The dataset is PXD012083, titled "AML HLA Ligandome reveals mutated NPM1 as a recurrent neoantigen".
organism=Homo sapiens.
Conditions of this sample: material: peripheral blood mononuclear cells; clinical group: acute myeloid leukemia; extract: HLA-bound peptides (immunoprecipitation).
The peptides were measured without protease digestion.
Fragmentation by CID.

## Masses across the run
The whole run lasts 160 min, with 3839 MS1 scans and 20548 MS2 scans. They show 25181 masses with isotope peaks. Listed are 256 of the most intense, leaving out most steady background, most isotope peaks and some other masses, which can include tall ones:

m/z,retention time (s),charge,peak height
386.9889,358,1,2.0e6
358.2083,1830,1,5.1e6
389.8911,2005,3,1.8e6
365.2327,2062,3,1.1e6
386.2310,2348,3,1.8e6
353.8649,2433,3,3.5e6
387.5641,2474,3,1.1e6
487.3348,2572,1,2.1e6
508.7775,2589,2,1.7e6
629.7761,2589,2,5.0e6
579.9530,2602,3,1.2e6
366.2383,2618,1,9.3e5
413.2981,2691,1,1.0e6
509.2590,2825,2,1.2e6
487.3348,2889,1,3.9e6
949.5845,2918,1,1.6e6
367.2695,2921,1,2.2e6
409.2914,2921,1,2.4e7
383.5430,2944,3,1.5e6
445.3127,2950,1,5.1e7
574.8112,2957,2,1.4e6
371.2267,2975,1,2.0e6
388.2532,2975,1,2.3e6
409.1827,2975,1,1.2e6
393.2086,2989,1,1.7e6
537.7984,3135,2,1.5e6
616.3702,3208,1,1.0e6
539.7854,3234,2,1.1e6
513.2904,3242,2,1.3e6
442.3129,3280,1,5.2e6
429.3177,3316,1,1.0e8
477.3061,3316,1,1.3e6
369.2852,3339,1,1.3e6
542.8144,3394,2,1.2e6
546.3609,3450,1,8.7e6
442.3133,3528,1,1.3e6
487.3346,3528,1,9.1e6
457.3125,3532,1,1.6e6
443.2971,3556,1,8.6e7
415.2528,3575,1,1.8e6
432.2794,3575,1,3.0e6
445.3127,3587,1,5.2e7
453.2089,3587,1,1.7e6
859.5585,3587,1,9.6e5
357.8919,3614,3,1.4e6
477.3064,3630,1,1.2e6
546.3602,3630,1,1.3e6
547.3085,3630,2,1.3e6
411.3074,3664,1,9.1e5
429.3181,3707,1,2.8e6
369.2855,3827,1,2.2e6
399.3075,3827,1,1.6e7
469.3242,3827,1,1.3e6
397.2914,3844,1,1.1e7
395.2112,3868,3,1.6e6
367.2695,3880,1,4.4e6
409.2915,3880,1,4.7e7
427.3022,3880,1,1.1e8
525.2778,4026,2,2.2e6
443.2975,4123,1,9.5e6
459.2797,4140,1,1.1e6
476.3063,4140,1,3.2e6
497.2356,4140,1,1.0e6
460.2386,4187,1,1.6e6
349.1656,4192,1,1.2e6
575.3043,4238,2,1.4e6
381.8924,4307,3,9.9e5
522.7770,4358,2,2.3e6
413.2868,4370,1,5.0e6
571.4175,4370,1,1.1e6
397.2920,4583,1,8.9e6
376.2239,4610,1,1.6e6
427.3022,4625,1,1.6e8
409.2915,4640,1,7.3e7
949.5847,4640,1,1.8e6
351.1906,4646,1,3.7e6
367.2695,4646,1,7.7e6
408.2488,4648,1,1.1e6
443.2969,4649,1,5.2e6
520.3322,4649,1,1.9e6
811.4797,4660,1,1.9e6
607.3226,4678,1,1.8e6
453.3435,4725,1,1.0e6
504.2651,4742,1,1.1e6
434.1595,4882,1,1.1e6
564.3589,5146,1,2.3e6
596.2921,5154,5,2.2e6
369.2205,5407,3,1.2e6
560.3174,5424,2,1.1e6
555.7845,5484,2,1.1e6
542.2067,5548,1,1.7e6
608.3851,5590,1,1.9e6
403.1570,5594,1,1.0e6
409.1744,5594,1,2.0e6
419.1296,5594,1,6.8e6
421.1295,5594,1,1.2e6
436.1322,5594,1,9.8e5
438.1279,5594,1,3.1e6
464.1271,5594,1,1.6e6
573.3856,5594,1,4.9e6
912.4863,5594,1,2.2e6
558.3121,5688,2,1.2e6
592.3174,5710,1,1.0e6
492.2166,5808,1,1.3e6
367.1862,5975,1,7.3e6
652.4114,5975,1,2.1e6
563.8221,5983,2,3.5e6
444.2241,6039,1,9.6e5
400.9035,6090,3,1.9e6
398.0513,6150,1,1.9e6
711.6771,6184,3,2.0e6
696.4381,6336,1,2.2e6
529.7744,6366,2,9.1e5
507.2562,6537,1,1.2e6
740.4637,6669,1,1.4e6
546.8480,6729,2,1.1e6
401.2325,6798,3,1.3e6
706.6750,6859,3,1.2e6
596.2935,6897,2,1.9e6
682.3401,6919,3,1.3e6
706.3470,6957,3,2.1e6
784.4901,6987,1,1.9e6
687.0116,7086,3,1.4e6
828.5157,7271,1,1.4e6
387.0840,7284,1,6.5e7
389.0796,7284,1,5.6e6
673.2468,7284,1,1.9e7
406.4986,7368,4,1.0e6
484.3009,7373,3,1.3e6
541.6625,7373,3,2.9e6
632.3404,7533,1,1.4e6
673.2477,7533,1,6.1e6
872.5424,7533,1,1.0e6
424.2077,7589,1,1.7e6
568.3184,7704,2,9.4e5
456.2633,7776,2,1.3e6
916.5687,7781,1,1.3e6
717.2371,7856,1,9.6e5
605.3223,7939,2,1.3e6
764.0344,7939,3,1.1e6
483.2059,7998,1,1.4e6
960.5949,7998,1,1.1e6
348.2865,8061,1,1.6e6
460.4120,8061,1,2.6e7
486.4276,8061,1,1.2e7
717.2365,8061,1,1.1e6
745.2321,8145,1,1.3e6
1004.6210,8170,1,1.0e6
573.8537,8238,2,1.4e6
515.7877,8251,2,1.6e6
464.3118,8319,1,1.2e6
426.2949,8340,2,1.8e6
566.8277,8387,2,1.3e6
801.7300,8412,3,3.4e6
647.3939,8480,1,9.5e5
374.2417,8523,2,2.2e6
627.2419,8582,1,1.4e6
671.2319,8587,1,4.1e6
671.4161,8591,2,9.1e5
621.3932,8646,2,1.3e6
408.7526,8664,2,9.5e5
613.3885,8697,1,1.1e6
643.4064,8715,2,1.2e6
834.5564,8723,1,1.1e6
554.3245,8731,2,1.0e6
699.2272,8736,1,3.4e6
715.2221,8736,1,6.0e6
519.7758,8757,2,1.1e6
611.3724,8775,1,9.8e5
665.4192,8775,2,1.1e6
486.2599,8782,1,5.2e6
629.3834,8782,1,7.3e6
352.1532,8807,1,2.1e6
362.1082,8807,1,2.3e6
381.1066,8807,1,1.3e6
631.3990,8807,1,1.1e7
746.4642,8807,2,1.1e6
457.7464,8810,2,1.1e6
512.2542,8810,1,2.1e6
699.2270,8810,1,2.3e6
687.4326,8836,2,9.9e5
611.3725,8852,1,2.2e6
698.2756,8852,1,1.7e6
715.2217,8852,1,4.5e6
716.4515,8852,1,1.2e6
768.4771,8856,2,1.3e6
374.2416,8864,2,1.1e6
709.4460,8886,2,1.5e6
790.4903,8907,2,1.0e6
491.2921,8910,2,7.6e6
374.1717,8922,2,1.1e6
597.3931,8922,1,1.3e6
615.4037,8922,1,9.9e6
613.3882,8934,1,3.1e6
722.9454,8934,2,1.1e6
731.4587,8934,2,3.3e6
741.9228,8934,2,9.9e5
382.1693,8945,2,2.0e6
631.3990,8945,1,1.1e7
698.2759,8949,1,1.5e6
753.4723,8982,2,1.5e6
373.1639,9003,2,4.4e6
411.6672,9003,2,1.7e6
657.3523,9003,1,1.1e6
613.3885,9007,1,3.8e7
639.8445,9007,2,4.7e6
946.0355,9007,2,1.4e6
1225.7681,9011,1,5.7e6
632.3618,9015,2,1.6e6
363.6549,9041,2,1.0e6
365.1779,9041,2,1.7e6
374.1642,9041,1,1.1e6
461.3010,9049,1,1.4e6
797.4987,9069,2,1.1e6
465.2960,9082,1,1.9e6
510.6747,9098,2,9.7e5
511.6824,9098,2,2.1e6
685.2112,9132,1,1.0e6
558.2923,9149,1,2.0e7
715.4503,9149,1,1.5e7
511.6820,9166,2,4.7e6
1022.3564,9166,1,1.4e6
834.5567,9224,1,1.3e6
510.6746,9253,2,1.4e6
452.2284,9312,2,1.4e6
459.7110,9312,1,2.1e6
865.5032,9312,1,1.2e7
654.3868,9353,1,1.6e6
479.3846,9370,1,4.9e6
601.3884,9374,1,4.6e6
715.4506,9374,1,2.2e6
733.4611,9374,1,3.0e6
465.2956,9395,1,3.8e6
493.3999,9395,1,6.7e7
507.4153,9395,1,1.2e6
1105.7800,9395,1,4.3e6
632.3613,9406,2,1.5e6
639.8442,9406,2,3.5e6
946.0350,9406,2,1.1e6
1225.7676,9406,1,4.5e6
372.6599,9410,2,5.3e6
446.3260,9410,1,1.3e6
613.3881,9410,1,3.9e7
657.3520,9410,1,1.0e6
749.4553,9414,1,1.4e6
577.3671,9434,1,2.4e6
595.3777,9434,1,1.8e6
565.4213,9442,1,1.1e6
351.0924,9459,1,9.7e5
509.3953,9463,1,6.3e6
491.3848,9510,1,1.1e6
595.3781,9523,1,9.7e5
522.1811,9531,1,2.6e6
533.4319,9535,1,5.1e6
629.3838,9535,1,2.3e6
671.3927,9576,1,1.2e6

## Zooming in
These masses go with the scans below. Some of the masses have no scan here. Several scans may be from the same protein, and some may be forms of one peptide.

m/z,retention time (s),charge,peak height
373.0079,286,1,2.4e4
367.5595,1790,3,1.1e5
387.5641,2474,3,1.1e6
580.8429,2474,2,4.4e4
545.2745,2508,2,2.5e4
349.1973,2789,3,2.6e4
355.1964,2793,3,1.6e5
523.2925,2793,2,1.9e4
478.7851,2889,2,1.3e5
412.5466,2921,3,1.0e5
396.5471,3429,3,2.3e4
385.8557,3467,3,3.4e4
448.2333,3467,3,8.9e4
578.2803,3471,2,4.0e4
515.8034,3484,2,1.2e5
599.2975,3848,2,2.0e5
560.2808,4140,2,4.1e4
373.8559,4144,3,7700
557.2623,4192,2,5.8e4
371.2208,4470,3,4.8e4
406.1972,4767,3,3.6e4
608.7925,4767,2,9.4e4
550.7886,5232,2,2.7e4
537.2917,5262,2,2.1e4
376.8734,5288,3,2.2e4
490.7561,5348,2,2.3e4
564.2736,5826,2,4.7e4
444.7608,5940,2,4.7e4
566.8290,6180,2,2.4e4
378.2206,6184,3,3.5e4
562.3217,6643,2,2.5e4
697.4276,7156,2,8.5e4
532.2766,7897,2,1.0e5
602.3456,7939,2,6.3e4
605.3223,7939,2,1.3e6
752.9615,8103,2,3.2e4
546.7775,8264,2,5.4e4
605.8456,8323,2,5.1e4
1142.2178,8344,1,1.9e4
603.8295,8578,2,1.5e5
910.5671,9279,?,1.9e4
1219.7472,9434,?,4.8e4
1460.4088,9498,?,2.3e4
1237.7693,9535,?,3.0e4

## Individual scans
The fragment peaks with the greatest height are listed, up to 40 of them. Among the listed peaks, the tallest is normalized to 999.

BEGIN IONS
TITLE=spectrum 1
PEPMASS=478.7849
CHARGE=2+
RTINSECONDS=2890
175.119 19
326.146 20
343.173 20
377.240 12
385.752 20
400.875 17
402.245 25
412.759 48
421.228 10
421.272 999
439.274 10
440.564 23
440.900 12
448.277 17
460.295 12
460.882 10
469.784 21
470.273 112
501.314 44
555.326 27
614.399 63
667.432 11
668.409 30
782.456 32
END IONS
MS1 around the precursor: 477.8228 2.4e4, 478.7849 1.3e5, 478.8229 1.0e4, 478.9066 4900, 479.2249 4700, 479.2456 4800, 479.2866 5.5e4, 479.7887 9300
Assignments: y1 (175.119) | b3-NH3 (326.146) | b3 (343.173) | y6-NH3^2 (377.240) | y6^2 (385.752) | y3 (402.245) | y7-NH3^2 (412.759) | y7^2 (421.272) | precursor-H2O^2 (469.784) | precursor-NH3^2 (470.273) | y4 (501.314) | b5 (555.326) | y5 (614.399) | b6 (668.409) | b7 (782.456)
Top hit: DARIVINR (secure)
Source protein: Proteasome subunit alpha type-7 (PSMA7, O14818)

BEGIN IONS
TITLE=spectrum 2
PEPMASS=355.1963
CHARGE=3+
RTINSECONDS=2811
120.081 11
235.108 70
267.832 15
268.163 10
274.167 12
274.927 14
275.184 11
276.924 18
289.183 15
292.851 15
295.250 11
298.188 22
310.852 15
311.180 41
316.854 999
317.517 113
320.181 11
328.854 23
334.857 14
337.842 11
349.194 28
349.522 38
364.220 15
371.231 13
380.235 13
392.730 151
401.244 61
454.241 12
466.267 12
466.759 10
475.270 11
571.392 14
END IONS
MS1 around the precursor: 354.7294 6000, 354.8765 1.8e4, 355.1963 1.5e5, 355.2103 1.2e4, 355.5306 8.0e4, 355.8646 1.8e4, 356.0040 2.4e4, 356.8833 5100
Assignments: imm(F) (120.081) | a2 (235.108) | y7^3 (267.832) | y8^3 (316.854) | precursor-H2O^3 (349.194) | precursor-NH3^3 (349.522) | y6-NH3^2 (364.220) | y7-NH3^2 (392.730) | y7^2 (401.244) | y8-NH3^2 (466.267)
Top hit: DFGSRLRGR (uncertain)
Source protein: U4/U6.U5 tri-snRNP-associated protein 1 (SART1, O43290), if the peptide is right

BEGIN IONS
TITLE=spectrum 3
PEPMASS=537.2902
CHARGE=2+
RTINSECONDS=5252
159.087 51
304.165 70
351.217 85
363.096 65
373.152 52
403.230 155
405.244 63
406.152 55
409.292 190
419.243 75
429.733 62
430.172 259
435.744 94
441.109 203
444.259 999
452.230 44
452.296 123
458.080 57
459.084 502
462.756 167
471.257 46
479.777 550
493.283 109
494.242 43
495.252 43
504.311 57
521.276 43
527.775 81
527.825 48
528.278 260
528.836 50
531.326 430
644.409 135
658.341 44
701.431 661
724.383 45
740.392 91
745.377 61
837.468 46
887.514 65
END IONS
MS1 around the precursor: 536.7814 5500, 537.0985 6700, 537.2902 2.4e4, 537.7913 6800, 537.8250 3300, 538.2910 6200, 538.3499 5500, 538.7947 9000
Assignments: y2 (304.165) | y6^2 (351.217) | b3 (373.152) | y3 (403.230) | b4 (430.172) | y7-NH3^2 (435.744) | y7^2 (444.259) | y8^2 (479.777) | y4 (531.326) | y5 (644.409) | y6 (701.431) | y7 (887.514)
Top hit: DAWGIKVER (secure)
Source protein: Stomatin (STOM, P27105)

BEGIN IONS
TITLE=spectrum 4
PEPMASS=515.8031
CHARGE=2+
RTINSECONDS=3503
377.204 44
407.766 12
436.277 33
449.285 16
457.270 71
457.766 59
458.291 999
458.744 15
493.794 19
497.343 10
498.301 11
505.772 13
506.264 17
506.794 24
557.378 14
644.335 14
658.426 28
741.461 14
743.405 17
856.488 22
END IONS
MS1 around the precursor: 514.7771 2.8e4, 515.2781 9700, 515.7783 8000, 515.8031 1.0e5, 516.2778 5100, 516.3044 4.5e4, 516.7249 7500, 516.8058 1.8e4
Assignments: y7^2 (407.766) | y8-H2O^2 (449.285) | y8^2 (458.291) | precursor-H2O^2 (506.794) | y5 (557.378) | b6 (644.335) | y6 (658.426) | b7 (743.405) | b8 (856.488)
Top hit: DTRTGLVLR (secure)
Source protein: WD repeat-containing protein 81 (WDR81, Q562E7)

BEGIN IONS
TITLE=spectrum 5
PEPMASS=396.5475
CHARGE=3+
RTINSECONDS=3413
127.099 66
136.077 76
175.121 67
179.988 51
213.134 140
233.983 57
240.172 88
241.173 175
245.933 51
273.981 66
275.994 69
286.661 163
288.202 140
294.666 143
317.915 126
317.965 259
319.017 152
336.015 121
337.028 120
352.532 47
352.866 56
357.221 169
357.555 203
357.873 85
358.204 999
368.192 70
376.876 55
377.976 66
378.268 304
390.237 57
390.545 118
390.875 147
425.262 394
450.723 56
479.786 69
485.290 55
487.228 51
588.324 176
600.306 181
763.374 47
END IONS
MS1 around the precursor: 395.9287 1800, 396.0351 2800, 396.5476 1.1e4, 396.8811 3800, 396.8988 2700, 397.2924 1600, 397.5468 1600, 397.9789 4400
Assignments: imm(Y) (136.077) | y1 (175.121) | y3^2 (213.134) | y2 (288.202) | y4^2 (294.666) | y8^3 (358.204) | precursor-H2O^3 (390.545) | precursor-NH3^3 (390.875) | y3 (425.262) | b7^2 (450.723) | y7^2 (479.786) | b4 (487.228) | y4 (588.324) | b5 (600.306) | b6 (763.374)
Top hit: DNRTLYHLR (secure)
Source protein: NADH dehydrogenase [ubiquinone] 1 alpha subcomplex subunit 10, mitochondrial (NDUFA10, O95299)

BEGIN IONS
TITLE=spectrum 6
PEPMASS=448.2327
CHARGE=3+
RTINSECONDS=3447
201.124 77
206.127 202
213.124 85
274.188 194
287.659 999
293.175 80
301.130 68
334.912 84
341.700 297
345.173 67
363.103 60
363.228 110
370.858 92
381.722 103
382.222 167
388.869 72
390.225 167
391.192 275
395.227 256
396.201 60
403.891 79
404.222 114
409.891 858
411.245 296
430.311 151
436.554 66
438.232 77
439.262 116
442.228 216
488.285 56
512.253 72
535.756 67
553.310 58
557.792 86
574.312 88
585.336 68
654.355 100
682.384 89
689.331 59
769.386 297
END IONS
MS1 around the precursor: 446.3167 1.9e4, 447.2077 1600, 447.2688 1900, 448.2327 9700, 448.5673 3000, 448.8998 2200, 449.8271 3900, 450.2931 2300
Assignments: a2 (201.124) | y3^2 (206.127) | y2 (274.188) | y4^2 (287.659) | internal-YH (301.130) | y5^2 (345.173) | y10^3 (409.891) | y3 (411.245) | precursor-H2O^3 (442.228) | b5 (553.310) | y9^2 (557.792) | y4 (574.312) | b6 (654.355) | y5 (689.331) | b7 (769.386)
Top hit: DLRPATDYHVR (secure)
Source protein: Fibronectin type III domain-containing protein 3B (FNDC3B, Q53EP0)

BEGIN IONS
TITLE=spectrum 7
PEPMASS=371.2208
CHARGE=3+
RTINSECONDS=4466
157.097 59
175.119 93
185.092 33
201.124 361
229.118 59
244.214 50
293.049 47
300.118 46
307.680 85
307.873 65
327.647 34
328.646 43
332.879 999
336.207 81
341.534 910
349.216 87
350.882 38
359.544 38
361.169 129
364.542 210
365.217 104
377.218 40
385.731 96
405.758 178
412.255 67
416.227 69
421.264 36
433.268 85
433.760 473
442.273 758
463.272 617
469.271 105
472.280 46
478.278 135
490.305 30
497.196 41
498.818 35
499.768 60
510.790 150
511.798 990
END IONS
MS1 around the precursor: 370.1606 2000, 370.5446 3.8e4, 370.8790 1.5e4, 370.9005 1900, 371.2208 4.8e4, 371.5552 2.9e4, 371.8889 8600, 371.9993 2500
Assignments: y1 (175.119) | a2 (201.124) | b2 (229.118) | y4^2 (307.680) | y7^3 (332.879) | precursor-H2O^3 (365.217) | y5-NH3^2 (377.218) | y5^2 (385.731) | y6-NH3^2 (433.760) | y6^2 (442.273) | b7^2 (469.271) | y7-NH3^2 (490.305) | y7^2 (498.818)
Top hit: DLIRPWRR (secure)
Source protein: Midasin (MDN1, Q9NU22)

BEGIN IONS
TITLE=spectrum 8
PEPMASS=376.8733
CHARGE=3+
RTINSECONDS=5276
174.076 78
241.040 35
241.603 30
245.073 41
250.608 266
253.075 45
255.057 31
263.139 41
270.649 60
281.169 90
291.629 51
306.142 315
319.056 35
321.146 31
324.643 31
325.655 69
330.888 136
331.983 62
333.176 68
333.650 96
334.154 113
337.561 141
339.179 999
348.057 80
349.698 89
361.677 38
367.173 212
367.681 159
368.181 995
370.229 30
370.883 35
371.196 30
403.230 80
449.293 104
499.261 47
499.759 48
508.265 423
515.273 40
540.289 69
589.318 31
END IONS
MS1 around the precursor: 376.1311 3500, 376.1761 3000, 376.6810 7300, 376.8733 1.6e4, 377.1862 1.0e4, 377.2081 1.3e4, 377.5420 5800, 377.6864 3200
Assignments: y4^2 (270.649) | precursor-NH3^3 (371.196) | y3 (403.230) | b7^2 (499.261) | b7^2 isotope (499.759) | y7^2 (515.273) | y4 (540.289) | b4 (589.318)
Top hit: VRWFHRDL (probable)
Source protein: Tyrosine-protein phosphatase non-receptor type 6 (PTPN6, P29350)

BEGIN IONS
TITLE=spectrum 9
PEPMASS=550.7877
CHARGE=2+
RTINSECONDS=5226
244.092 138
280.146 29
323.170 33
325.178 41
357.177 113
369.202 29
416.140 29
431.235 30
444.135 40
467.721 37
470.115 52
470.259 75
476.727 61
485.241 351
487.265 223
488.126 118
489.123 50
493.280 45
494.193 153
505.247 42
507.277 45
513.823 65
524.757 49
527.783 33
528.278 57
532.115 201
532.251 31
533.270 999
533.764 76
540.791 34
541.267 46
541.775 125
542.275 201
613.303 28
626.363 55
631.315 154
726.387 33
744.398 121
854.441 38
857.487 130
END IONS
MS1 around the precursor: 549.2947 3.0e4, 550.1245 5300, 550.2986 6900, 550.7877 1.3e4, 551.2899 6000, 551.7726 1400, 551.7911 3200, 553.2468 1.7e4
Assignments: b2 (244.092) | b3 (357.177) | b4 (470.259) | b8-NH3^2 (476.727) | b8^2 (485.241) | y8^2 (493.280) | precursor-NH3^2 (542.275) | y5-H2O (613.303) | b5 (626.363) | y5 (631.315) | y6-H2O (726.387) | y6 (744.398) | b7 (854.441) | y7 (857.487)
Top hit: DQLLRNNDL (secure)
Source protein: Isoleucine--tRNA ligase, cytoplasmic (IARS1, P41252)

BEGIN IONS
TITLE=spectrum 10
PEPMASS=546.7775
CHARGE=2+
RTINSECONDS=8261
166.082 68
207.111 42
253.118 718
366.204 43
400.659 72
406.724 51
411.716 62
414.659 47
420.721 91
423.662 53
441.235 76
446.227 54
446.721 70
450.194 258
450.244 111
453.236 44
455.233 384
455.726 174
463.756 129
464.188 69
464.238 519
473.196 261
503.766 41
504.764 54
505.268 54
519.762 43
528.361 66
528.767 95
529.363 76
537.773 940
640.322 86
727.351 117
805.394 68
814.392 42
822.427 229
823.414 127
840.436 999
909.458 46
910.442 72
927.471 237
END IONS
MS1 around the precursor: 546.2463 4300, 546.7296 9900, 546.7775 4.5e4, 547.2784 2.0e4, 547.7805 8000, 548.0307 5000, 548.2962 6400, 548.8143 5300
Assignments: y2 (253.118) | y3 (366.204) | b7-H2O^2 (411.716) | b7^2 (420.721) | y4 (453.236) | b8-H2O^2 (455.233) | b8-NH3^2 (455.726) | b8^2 (464.238) | precursor-H2O^2 (537.773) | b5 (640.322) | b6 (727.351) | b7-H2O (822.427) | b7-NH3 (823.414) | b7 (840.436) | b8-H2O (909.458) | b8-NH3 (910.442) | b8 (927.471)
Top hit: QLHNFSISF (secure)
Source protein: TSC22 domain family protein 3 (TSC22D3, Q99576)

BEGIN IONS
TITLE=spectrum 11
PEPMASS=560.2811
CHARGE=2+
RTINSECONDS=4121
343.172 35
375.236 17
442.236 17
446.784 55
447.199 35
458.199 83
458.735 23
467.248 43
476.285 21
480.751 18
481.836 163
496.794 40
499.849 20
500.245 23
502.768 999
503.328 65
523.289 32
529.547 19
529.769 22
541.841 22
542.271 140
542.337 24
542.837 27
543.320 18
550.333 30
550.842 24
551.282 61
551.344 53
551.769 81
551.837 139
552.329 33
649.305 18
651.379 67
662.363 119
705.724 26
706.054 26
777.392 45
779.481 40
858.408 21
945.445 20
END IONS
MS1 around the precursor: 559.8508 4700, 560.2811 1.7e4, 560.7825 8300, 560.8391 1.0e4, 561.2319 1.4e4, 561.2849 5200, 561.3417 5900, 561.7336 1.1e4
Assignments: b3 (343.172) | y3 (375.236) | b4 (458.199) | y7-NH3^2 (458.735) | y7^2 (467.248) | y4 (476.285) | y8^2 (502.768) | precursor-H2O^2 (551.282) | precursor-NH3^2 (551.769) | y5 (662.363) | y6 (777.392) | b7 (858.408) | b8 (945.445)
Top hit: DARDWTISR (secure)
Source protein: Isoleucine--tRNA ligase, cytoplasmic (IARS1, P41252)

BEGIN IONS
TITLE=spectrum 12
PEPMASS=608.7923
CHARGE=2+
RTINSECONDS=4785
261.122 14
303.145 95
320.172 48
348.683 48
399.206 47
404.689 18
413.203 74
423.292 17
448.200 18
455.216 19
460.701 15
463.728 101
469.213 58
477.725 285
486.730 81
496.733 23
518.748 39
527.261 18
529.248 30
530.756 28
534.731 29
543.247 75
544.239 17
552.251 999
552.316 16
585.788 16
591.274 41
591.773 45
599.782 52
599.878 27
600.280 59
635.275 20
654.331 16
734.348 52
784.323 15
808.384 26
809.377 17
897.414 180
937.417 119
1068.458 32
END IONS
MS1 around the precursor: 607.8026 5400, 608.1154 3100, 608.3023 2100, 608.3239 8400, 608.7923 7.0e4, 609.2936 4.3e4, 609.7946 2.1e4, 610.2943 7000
Assignments: b2-NH3 (303.145) | b2 (320.172) | b5^2 (348.683) | b6-NH3^2 (404.689) | b6^2 (413.203) | b7-NH3^2 (469.213) | b7^2 (477.725) | y8-NH3^2 (518.748) | y8^2 (527.261) | b8-NH3^2 (534.731) | b8^2 (543.247) | precursor-H2O^2 (599.782) | precursor-NH3^2 (600.280) | y6 (734.348) | y7 (897.414) | b7-NH3 (937.417) | b8-NH3 (1068.458)
Top hit: YRYGREEML (secure)
Source protein: GRB10-interacting GYF protein 2 (GIGYF2, Q6Y7W6) (or a close relative)

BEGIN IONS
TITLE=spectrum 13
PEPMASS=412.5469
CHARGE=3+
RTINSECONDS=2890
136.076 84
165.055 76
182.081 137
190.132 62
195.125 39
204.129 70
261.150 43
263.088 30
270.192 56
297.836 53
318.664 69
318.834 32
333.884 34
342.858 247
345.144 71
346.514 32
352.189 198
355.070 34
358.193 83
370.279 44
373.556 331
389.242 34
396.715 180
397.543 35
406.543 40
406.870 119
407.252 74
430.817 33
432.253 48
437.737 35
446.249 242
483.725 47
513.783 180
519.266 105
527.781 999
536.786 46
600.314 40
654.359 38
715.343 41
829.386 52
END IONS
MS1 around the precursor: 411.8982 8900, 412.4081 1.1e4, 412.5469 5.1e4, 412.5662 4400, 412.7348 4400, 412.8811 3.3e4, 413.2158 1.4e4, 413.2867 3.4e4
Assignments: imm(Y) (136.076) | y1 (182.081) | b3-H2O^2 (195.125) | b3^2 (204.129) | b4^2 (261.150) | b2 (270.192) | b5^2 (318.664) | y2 (345.144) | b3-H2O (389.242) | b6^2 (396.715) | precursor-H2O^3 (406.543) | precursor-NH3^3 (406.870) | b3 (407.252) | b7-NH3^2 (437.737) | b7^2 (446.249) | y7^2 (483.725) | b8-NH3^2 (519.266) | b8^2 (527.781) | y4 (600.314) | y5 (715.343) | y6 (829.386)
Top hit: RLHNDRVYY (secure)
Source protein: 60S ribosome subunit biogenesis protein NIP7 homolog (NIP7, Q9Y221)

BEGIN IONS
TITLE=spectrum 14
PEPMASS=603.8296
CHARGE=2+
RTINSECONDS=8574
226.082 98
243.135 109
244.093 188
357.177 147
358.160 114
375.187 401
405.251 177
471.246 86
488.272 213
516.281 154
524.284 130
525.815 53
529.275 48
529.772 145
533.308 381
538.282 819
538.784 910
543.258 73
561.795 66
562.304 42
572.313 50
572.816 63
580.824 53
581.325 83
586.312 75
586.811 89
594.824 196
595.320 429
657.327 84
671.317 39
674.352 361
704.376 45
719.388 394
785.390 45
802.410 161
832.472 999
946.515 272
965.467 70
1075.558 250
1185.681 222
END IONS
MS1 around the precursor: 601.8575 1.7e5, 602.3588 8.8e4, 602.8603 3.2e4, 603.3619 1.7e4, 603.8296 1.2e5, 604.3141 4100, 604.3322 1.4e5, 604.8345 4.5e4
Assignments: internal-NE-H2O (226.082) | y2-H2O (243.135) | internal-NE (244.093) | y3-H2O (357.177) | y3-NH3 (358.160) | y3 (375.187) | b3 (405.251) | y4-NH3 (471.246) | y4 (488.272) | b4-NH3 (516.281) | b8-H2O^2 (529.275) | b8-NH3^2 (529.772) | b4 (533.308) | b8^2 (538.282) | b8^2 isotope (538.784) | internal-WINE (543.258) | precursor-H2O^2 (594.824) | precursor-NH3^2 (595.320) | y5-NH3 (657.327) | y5 (674.352) | b5 (719.388) | y6-NH3 (785.390) | y6 (802.410) | b6 (832.472) | b7 (946.515) | y7 (965.467) | b8 (1075.558)
Top hit: KIYQWINEL (secure)
Source protein: CCR4-NOT transcription complex subunit 9 (CNOT9, Q92600)

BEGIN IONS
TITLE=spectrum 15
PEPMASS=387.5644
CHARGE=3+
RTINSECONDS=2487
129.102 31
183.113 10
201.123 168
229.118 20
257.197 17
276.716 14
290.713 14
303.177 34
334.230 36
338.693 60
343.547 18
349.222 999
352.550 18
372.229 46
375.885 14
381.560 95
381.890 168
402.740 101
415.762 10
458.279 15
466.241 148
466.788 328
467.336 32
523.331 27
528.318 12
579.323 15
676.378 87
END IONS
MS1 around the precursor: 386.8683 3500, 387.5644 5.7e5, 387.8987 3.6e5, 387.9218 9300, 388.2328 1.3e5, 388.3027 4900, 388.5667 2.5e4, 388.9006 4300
Assignments: a2 (201.123) | b2 (229.118) | internal-KK (257.197) | y2 (303.177) | y5^2 (338.693) | y8^3 (349.222) | precursor-H2O^3 (381.560) | precursor-NH3^3 (381.890) | y6^2 (402.740) | y7-NH3^2 (458.279) | y3 (466.241) | y7^2 (466.788) | internal-LKKP (467.336) | y8^2 (523.331) | y4 (579.323) | y5 (676.378)
Top hit: DLKKPIYQR (secure)
Source protein: S-adenosylmethionine synthase isoform type-2 (MAT2A, P31153)

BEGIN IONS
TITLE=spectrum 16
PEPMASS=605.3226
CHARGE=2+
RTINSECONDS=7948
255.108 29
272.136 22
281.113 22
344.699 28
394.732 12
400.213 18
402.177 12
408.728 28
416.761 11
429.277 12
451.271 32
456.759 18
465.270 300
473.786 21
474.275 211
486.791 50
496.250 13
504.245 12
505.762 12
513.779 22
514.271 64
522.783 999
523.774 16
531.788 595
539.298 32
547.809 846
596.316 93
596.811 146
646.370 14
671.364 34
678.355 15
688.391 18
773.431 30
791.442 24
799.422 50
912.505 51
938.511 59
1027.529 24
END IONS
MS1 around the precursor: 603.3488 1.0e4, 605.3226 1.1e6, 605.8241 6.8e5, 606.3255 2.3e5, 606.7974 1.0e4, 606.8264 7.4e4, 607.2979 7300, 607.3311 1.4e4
Assignments: b2-NH3 (255.108) | b2 (272.136) | y2 (281.113) | b5^2 (344.699) | b6-NH3^2 (400.213) | b3-NH3 (402.177) | b6^2 (408.728) | b7-NH3^2 (456.759) | b7^2 (465.270) | y4-H2O (504.245) | b8-H2O^2 (513.779) | b8^2 (522.783) | y8-NH3^2 (539.298) | y8^2 (547.809) | precursor-H2O^2 (596.316) | precursor-NH3^2 (596.811) | b5-NH3 (671.364) | y5 (678.355) | b5 (688.391) | y6-H2O (773.431) | y6 (791.442) | b6-NH3 (799.422) | b7-NH3 (912.505) | y7 (938.511) | b8-NH3 (1027.529)
Top hit: DRFLRQLDF (secure)
Source protein: Coatomer subunit alpha (COPA, P53621)

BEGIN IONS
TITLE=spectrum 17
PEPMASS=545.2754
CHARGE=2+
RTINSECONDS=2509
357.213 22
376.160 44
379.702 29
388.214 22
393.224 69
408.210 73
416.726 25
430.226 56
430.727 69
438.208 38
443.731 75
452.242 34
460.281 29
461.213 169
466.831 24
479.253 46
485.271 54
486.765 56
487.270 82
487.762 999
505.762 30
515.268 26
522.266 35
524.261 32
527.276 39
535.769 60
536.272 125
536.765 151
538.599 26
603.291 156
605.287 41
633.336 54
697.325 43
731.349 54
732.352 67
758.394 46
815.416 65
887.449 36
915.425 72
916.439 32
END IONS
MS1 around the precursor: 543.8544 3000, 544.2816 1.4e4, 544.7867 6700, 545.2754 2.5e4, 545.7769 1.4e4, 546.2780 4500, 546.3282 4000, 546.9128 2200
Assignments: y6-NH3^2 (379.702) | y6^2 (388.214) | y3 (393.224) | y7-NH3^2 (408.210) | y7^2 (416.726) | y8-NH3^2 (443.731) | y8^2 (452.242) | y9-NH3^2 (479.253) | y9^2 (487.762) | y4 (522.266) | precursor-H2O^2 (536.272) | precursor-NH3^2 (536.765) | b7 (697.325) | y6-NH3 (758.394) | y7-NH3 (815.416) | b9 (915.425)
Top hit: DAAGPREAFR (secure)
Source protein: SCAN domain-containing protein 1 (SCAND1, P57086)
Likely interfering peptide: DLKQPMAER [z=2] - b3 (357.213) | b4 (485.271) | y5 (603.291) | y6 (731.349)

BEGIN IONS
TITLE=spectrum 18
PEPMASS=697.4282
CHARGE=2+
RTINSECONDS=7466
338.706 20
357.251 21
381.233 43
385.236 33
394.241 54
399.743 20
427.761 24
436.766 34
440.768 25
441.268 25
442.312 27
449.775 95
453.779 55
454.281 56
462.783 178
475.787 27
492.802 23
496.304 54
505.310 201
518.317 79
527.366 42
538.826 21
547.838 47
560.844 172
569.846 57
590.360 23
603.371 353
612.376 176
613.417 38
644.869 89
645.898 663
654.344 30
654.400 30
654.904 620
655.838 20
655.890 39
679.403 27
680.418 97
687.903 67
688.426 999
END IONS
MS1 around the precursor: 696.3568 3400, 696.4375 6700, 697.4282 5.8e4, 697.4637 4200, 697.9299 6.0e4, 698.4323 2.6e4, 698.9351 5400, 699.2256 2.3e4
Assignments: none made
Top hit: none found

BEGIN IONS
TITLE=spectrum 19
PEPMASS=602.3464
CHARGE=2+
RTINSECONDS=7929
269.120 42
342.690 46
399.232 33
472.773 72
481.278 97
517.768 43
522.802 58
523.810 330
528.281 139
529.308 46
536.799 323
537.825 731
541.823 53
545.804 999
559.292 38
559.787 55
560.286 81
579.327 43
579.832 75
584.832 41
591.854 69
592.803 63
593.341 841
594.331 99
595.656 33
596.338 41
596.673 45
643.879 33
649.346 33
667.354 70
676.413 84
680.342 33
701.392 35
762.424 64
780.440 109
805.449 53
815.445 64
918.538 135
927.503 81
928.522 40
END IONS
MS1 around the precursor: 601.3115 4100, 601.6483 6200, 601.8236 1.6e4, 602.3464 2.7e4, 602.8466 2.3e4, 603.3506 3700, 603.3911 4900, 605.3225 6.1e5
Assignments: b2-NH3 (269.120) | b5^2 (342.690) | b3 (399.232) | b7^2 (472.773) | b4 (528.281) | y8-NH3^2 (529.308) | b8^2 (536.799) | y8^2 (537.825) | precursor-H2O^2 (593.341) | b5-NH3 (667.354) | y5 (676.413) | b6-NH3 (780.440) | y6 (805.449) | y7 (918.538) | b7-NH3 (927.503)
Top hit: ERLERIFQL (secure)
Source protein: Helicase SRCAP (SRCAP, Q6ZRS2)

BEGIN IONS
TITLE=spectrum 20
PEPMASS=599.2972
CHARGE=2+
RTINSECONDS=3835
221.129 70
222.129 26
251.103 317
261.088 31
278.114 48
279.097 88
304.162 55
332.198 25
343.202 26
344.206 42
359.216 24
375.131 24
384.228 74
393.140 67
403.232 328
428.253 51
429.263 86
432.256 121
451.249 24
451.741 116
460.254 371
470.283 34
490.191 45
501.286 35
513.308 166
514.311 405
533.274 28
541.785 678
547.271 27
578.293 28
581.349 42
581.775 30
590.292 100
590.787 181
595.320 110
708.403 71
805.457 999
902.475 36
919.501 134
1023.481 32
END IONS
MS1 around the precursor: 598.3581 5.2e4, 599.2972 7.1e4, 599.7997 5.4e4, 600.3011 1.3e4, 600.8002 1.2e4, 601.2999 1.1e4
Assignments: a2 (251.103) | b2-H2O (261.088) | internal-YN (278.114) | b2 (279.097) | y2 (304.162) | b3-H2O (375.131) | b3 (393.140) | y6^2 (403.232) | y3 (432.256) | y7-H2O^2 (451.249) | y7-NH3^2 (451.741) | y7^2 (460.254) | b4 (490.191) | y8-NH3^2 (533.274) | y8^2 (541.785) | y4-NH3 (578.293) | precursor-H2O^2 (590.292) | precursor-NH3^2 (590.787) | y4 (595.320) | y5 (708.403) | y6 (805.457) | y7-NH3 (902.475) | y7 (919.501) | b8 (1023.481)
Top hit: DYNPLYKER (secure)
Source protein: Probable ATP-dependent RNA helicase DDX23 (DDX23, Q9BUQ8)

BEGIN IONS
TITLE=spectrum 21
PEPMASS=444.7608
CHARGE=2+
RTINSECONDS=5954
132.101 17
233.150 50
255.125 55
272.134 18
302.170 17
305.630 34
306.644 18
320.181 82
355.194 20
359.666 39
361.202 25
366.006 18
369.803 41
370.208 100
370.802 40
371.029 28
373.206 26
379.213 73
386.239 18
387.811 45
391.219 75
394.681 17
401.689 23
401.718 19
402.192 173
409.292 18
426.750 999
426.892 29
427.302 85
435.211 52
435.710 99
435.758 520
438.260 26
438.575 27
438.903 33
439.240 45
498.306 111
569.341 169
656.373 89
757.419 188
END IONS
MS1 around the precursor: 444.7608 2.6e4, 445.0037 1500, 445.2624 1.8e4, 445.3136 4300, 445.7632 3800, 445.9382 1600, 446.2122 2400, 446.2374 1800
Assignments: y1 (132.101) | y2 (233.150) | b2 (272.134) | y3-H2O (302.170) | y3 (320.181) | b7-H2O^2 (370.208) | y4-H2O (373.206) | b7^2 (379.213) | y4 (391.219) | precursor-H2O^2 (435.758) | b4 (498.306) | b5 (569.341) | b6 (656.373) | b7 (757.419)
Top hit: DRLLASTL (secure)
Source protein: Bcl-2-associated transcription factor 1 (BCLAF1, Q9NYF8)

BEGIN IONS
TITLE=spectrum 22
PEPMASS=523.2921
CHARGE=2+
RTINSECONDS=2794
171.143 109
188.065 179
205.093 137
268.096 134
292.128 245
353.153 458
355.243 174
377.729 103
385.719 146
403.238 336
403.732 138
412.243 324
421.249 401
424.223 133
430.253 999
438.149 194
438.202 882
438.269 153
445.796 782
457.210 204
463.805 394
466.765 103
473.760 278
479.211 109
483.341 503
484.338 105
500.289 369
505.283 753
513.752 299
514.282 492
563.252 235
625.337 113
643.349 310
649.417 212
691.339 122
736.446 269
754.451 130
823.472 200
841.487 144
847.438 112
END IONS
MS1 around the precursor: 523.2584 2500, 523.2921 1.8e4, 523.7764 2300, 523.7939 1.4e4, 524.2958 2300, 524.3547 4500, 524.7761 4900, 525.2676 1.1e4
Assignments: y2 (292.128) | b3 (355.243) | b7^2 (377.729) | b8-H2O^2 (412.243) | b8^2 (421.249) | y7^2 (424.223) | y8^2 (473.760) | b4 (483.341) | precursor-H2O^2 (514.282) | y5 (563.252) | b6-H2O (649.417) | y6 (691.339) | b7-H2O (736.446) | b7 (754.451) | b8-H2O (823.472) | b8 (841.487) | y7 (847.438)
Top hit: VVRKPSSSW (secure)
Source protein: Gasdermin-D (GSDMD, P57764)

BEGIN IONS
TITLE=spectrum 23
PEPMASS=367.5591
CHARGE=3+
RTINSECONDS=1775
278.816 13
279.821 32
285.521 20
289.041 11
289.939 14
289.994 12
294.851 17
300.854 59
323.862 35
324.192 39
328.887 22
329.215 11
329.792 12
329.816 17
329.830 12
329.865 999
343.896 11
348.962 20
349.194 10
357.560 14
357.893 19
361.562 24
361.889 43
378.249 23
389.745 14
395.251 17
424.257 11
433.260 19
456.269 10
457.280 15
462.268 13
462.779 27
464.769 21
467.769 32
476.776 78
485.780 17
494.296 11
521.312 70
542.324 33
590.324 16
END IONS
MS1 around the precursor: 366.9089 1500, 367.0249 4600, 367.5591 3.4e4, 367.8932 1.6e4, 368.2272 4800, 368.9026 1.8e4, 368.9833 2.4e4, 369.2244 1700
Assignments: precursor-H2O^3 (361.562) | precursor-NH3^3 (361.889) | b6-NH3^2 (389.745) | b3-NH3 (395.251) | b7-NH3^2 (433.260) | y4 (462.268) | b8-NH3^2 (476.776) | y5 (590.324)
Top hit: RRVVQRSSL (probable)
Source protein: Eukaryotic translation initiation factor 4 gamma 1 (EIF4G1, Q04637)

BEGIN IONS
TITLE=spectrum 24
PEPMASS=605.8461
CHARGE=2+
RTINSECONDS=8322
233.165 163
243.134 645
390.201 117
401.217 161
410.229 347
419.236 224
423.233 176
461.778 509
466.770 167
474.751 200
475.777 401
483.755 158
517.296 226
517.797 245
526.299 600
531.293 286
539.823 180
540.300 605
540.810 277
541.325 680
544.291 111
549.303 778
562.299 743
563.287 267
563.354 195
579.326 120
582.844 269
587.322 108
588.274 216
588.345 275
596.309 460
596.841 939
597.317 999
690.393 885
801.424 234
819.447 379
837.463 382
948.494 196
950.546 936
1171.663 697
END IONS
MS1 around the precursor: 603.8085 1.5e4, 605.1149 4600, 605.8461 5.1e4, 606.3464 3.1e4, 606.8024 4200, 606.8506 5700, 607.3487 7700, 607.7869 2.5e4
Assignments: y2-H2O (243.134) | internal-FIE (390.201) | b6-H2O^2 (410.229) | b6^2 (419.236) | b7-H2O^2 (466.770) | b7^2 (475.777) | b8-H2O^2 (531.293) | b8^2 (540.300) | y8^2 (541.325) | b4-H2O (544.291) | b4 (562.299) | precursor-H2O^2 (596.841) | b5 (690.393) | b6-H2O (819.447) | b6 (837.463) | b7 (950.546)
Top hit: ERYLKFIEL (secure)
Source protein: rRNA N(6)-adenosine-methyltransferase ZCCHC4 (ZCCHC4, Q9H5U6)

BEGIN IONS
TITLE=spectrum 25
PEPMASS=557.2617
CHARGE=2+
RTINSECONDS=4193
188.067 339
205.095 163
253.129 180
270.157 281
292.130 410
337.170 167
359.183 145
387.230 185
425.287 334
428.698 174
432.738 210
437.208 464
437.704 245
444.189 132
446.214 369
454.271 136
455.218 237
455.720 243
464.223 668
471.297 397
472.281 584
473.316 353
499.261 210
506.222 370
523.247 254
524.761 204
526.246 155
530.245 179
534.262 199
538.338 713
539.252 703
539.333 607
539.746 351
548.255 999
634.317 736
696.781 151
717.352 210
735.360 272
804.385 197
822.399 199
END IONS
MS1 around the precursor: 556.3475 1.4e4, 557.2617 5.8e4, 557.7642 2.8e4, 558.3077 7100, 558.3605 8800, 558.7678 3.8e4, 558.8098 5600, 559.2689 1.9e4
Assignments: y1 (205.095) | y2 (292.130) | b6-H2O^2 (359.183) | b8-H2O^2 (446.214) | b8^2 (455.218) | b8^2 isotope (455.720) | b4 (506.222) | precursor-H2O^2 (548.255) | b5 (634.317) | b6-H2O (717.352) | b6 (735.360) | b7-H2O (804.385) | b7 (822.399)
Top hit: RMSMKTSSW (secure)
Source protein: Midasin (MDN1, Q9NU22)

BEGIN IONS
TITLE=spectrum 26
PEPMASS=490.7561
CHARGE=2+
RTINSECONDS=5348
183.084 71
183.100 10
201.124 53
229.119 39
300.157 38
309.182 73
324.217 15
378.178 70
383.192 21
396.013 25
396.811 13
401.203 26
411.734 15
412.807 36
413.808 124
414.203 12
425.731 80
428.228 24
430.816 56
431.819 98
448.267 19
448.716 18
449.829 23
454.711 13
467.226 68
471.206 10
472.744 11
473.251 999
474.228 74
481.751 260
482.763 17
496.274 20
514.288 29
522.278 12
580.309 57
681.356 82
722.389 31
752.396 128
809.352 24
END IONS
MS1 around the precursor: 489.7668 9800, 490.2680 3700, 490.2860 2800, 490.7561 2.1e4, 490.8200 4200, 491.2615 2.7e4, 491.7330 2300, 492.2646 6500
Assignments: a2 (201.124) | b2 (229.119) | b3 (300.157) | b4-H2O (383.192) | b4 (401.203) | y3 (467.226) | precursor-H2O^2 (481.751) | b5-H2O (496.274) | b5 (514.288) | y4 (580.309) | y5 (681.356) | y6 (752.396)
Top hit: DLATIYER (secure)
Source protein: V-type proton ATPase subunit B, brain isoform (ATP6V1B2, P21281) (or a close relative)

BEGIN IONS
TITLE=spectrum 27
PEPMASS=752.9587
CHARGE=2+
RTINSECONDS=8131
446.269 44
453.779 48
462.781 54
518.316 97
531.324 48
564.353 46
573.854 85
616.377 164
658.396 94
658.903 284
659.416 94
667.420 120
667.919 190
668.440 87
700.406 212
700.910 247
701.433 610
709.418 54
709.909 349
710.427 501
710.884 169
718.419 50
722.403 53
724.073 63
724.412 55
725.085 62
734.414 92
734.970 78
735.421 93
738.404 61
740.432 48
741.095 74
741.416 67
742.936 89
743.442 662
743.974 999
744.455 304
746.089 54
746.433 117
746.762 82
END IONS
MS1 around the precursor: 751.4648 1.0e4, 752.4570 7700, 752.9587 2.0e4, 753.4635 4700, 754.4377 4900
Assignments: none made
Top hit: unknown

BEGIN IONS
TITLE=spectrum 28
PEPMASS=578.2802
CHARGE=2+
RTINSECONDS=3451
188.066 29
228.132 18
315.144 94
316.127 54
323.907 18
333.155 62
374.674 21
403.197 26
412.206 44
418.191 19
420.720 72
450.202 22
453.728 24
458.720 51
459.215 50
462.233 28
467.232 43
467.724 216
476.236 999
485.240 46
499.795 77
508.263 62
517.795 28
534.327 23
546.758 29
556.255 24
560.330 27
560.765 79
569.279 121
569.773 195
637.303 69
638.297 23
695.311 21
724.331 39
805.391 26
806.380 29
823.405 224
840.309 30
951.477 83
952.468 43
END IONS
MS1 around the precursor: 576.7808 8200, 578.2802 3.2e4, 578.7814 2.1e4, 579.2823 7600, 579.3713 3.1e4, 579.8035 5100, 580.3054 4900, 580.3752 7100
Assignments: y2-H2O (315.144) | y2-NH3 (316.127) | y2 (333.155) | b7-H2O^2 (403.197) | b7^2 (412.206) | y7^2 (450.202) | b8-H2O^2 (467.232) | b8-NH3^2 (467.724) | b8^2 (476.236) | b4 (508.263) | precursor-H2O^2 (569.279) | precursor-NH3^2 (569.773) | b5 (637.303) | b6 (724.331) | b7-H2O (805.391) | b7-NH3 (806.380) | b7 (823.405)
Top hit: KQNHESVQW (secure)
Source protein: ATP-dependent RNA helicase DHX15 (DHX15, O43143)

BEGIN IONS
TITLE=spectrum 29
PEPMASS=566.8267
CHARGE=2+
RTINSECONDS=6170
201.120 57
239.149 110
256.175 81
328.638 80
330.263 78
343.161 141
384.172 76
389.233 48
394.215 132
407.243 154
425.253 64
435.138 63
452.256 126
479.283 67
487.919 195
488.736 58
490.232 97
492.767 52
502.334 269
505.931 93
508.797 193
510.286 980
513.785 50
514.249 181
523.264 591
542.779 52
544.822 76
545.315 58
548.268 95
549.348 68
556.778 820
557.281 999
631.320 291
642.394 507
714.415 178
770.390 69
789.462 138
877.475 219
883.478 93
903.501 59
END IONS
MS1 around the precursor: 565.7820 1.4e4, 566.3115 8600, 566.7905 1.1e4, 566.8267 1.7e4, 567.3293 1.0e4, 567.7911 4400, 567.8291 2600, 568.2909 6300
Assignments: b2-NH3 (239.149) | b2 (256.175) | b6^2 (394.215) | b8-NH3^2 (492.767) | y4 (502.334) | b5 (631.320) | y6 (714.415) | b6-NH3 (770.390) | y7 (877.475) | b7-NH3 (883.478)
Top hit: VRYPDRITL (secure)
Source protein: Serine/threonine-protein phosphatase 4 catalytic subunit (PPP4C, P60510)
Likely interfering peptide: DLNFPEIKR [z=2] - b3 (343.161) | b4 (490.232) | y5 (642.394) | y6 (789.462) | y7 (903.501)

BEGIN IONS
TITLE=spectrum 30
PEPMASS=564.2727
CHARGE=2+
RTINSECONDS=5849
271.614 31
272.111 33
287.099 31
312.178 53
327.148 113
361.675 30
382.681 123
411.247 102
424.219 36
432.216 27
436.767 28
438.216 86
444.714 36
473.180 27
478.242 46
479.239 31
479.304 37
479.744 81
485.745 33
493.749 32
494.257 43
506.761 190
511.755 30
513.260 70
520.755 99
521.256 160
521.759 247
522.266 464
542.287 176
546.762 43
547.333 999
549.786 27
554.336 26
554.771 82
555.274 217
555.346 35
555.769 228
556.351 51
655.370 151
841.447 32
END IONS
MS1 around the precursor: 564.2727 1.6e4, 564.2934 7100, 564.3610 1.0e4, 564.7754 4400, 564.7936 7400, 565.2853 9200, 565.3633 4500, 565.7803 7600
Assignments: b3 (287.099) | y2 (312.178) | y3 (411.247) | b4 (473.180) | y8^2 (506.761) | y4 (542.287) | precursor-H2O^2 (555.274) | y5 (655.370) | y6 (841.447)
Top hit: DGNWLMVHR (secure)
Source protein: Copine-3 (CPNE3, O75131)

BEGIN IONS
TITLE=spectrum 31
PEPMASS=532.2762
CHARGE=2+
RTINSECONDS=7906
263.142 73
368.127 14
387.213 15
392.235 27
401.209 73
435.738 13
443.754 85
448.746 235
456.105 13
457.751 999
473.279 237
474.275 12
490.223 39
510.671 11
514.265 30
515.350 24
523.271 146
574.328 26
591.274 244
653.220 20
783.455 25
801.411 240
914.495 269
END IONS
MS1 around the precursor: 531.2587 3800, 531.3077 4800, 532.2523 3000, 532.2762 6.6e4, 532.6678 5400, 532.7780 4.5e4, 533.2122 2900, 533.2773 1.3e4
Assignments: y2 (263.142) | b7^2 (401.209) | b8-H2O^2 (448.746) | b8^2 (457.751) | y4 (473.279) | b4 (490.223) | precursor-H2O^2 (523.271) | y5 (574.328) | b5 (591.274) | b7 (801.411) | b8 (914.495)
Top hit: MRMATPLLM (secure)
Source protein: HLA class II histocompatibility antigen gamma chain (CD74, P04233)

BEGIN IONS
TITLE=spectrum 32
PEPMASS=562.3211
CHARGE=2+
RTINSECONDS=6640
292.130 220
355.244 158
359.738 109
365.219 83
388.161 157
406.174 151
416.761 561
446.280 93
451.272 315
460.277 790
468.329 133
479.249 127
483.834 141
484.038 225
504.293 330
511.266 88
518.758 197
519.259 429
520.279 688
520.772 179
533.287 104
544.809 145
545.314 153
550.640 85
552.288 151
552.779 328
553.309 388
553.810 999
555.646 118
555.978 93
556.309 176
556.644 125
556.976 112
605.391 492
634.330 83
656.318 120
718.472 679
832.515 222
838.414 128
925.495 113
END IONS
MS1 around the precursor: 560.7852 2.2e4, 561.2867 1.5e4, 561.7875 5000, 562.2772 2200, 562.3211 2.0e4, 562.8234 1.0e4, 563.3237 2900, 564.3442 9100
Assignments: y2 (292.130) | b3 (355.244) | b6^2 (359.738) | y3-H2O (388.161) | y3 (406.174) | b7^2 (416.761) | b8-H2O^2 (451.272) | b8^2 (460.277) | b4 (468.329) | y4 (519.259) | precursor-H2O^2 (553.309) | precursor-NH3^2 (553.810) | b5 (605.391) | y5 (656.318) | b6 (718.472) | b7 (832.515) | y7 (925.495)
Top hit: VVRLHINSW (secure)
Source protein: GATOR1 complex protein NPRL3 (NPRL3, Q12980)

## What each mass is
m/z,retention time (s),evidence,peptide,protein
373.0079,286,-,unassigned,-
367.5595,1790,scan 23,RRVVQRSSL,EIF4G1
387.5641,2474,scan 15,DLKKPIYQR,MAT2A
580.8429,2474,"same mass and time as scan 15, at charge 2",DLKKPIYQR,MAT2A
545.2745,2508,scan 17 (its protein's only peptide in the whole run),DAAGPREAFR,SCAND1 (rests on one peptide)
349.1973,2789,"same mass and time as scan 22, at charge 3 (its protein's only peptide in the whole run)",VVRKPSSSW,GSDMD (rests on one peptide)
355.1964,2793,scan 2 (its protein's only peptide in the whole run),DFGSRLRGR (uncertain),"SART1, if the peptide is right (rests on one peptide)"
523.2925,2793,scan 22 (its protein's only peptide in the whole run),VVRKPSSSW,GSDMD (rests on one peptide)
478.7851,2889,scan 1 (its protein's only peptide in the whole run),DARIVINR,PSMA7 (rests on one peptide)
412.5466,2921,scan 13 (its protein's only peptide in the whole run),RLHNDRVYY,NIP7 (rests on one peptide)
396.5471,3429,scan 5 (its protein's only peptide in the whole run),DNRTLYHLR,NDUFA10 (rests on one peptide)
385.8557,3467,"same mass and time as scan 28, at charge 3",KQNHESVQW,DHX15
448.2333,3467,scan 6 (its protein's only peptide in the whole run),DLRPATDYHVR,FNDC3B (rests on one peptide)
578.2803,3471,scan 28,KQNHESVQW,DHX15
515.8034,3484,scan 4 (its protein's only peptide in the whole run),DTRTGLVLR,WDR81 (rests on one peptide)
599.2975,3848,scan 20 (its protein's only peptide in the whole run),DYNPLYKER,DDX23 (rests on one peptide)
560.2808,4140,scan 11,DARDWTISR,IARS1
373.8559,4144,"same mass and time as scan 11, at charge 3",DARDWTISR,IARS1
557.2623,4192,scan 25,RMSMKTSSW,MDN1
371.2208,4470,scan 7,DLIRPWRR,MDN1
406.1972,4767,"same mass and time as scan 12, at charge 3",YRYGREEML,GIGYF2 (or a close relative)
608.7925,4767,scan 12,YRYGREEML,GIGYF2 (or a close relative)
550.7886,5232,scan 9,DQLLRNNDL,IARS1
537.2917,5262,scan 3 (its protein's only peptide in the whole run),DAWGIKVER,STOM (rests on one peptide)
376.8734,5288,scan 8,VRWFHRDL,PTPN6
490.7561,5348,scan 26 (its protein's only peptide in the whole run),DLATIYER,ATP6V1B2 (or a close relative) (rests on one peptide)
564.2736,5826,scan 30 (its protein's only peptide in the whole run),DGNWLMVHR,CPNE3 (rests on one peptide)
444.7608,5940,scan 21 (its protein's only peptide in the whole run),DRLLASTL,BCLAF1 (rests on one peptide)
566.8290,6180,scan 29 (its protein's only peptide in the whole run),VRYPDRITL,PPP4C (rests on one peptide)
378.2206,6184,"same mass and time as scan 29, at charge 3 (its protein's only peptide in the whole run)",VRYPDRITL,PPP4C (rests on one peptide)
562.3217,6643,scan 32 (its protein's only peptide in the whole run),VVRLHINSW,NPRL3 (rests on one peptide)
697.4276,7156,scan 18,unassigned,-
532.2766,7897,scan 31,MRMATPLLM,CD74
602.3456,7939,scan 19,ERLERIFQL,SRCAP
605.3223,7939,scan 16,DRFLRQLDF,COPA
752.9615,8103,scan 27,unassigned,-
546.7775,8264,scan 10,QLHNFSISF,TSC22D3
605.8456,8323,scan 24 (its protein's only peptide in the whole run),ERYLKFIEL,ZCCHC4 (rests on one peptide)
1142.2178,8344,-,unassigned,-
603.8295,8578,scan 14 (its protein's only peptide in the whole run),KIYQWINEL,CNOT9 (rests on one peptide)
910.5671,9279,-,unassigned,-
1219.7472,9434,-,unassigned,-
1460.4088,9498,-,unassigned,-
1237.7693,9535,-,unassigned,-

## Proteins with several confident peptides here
- Scans 7 and 25: 2 peptides of Midasin (MDN1, Q9NU22). These scans cover residues 2109-2116 and 2467-2475 of its 5596 residues.
- Scans 9 and 11: 2 peptides of Isoleucine--tRNA ligase, cytoplasmic (IARS1, P41252). These scans cover residues 424-432 and 451-459 of its 1262 residues.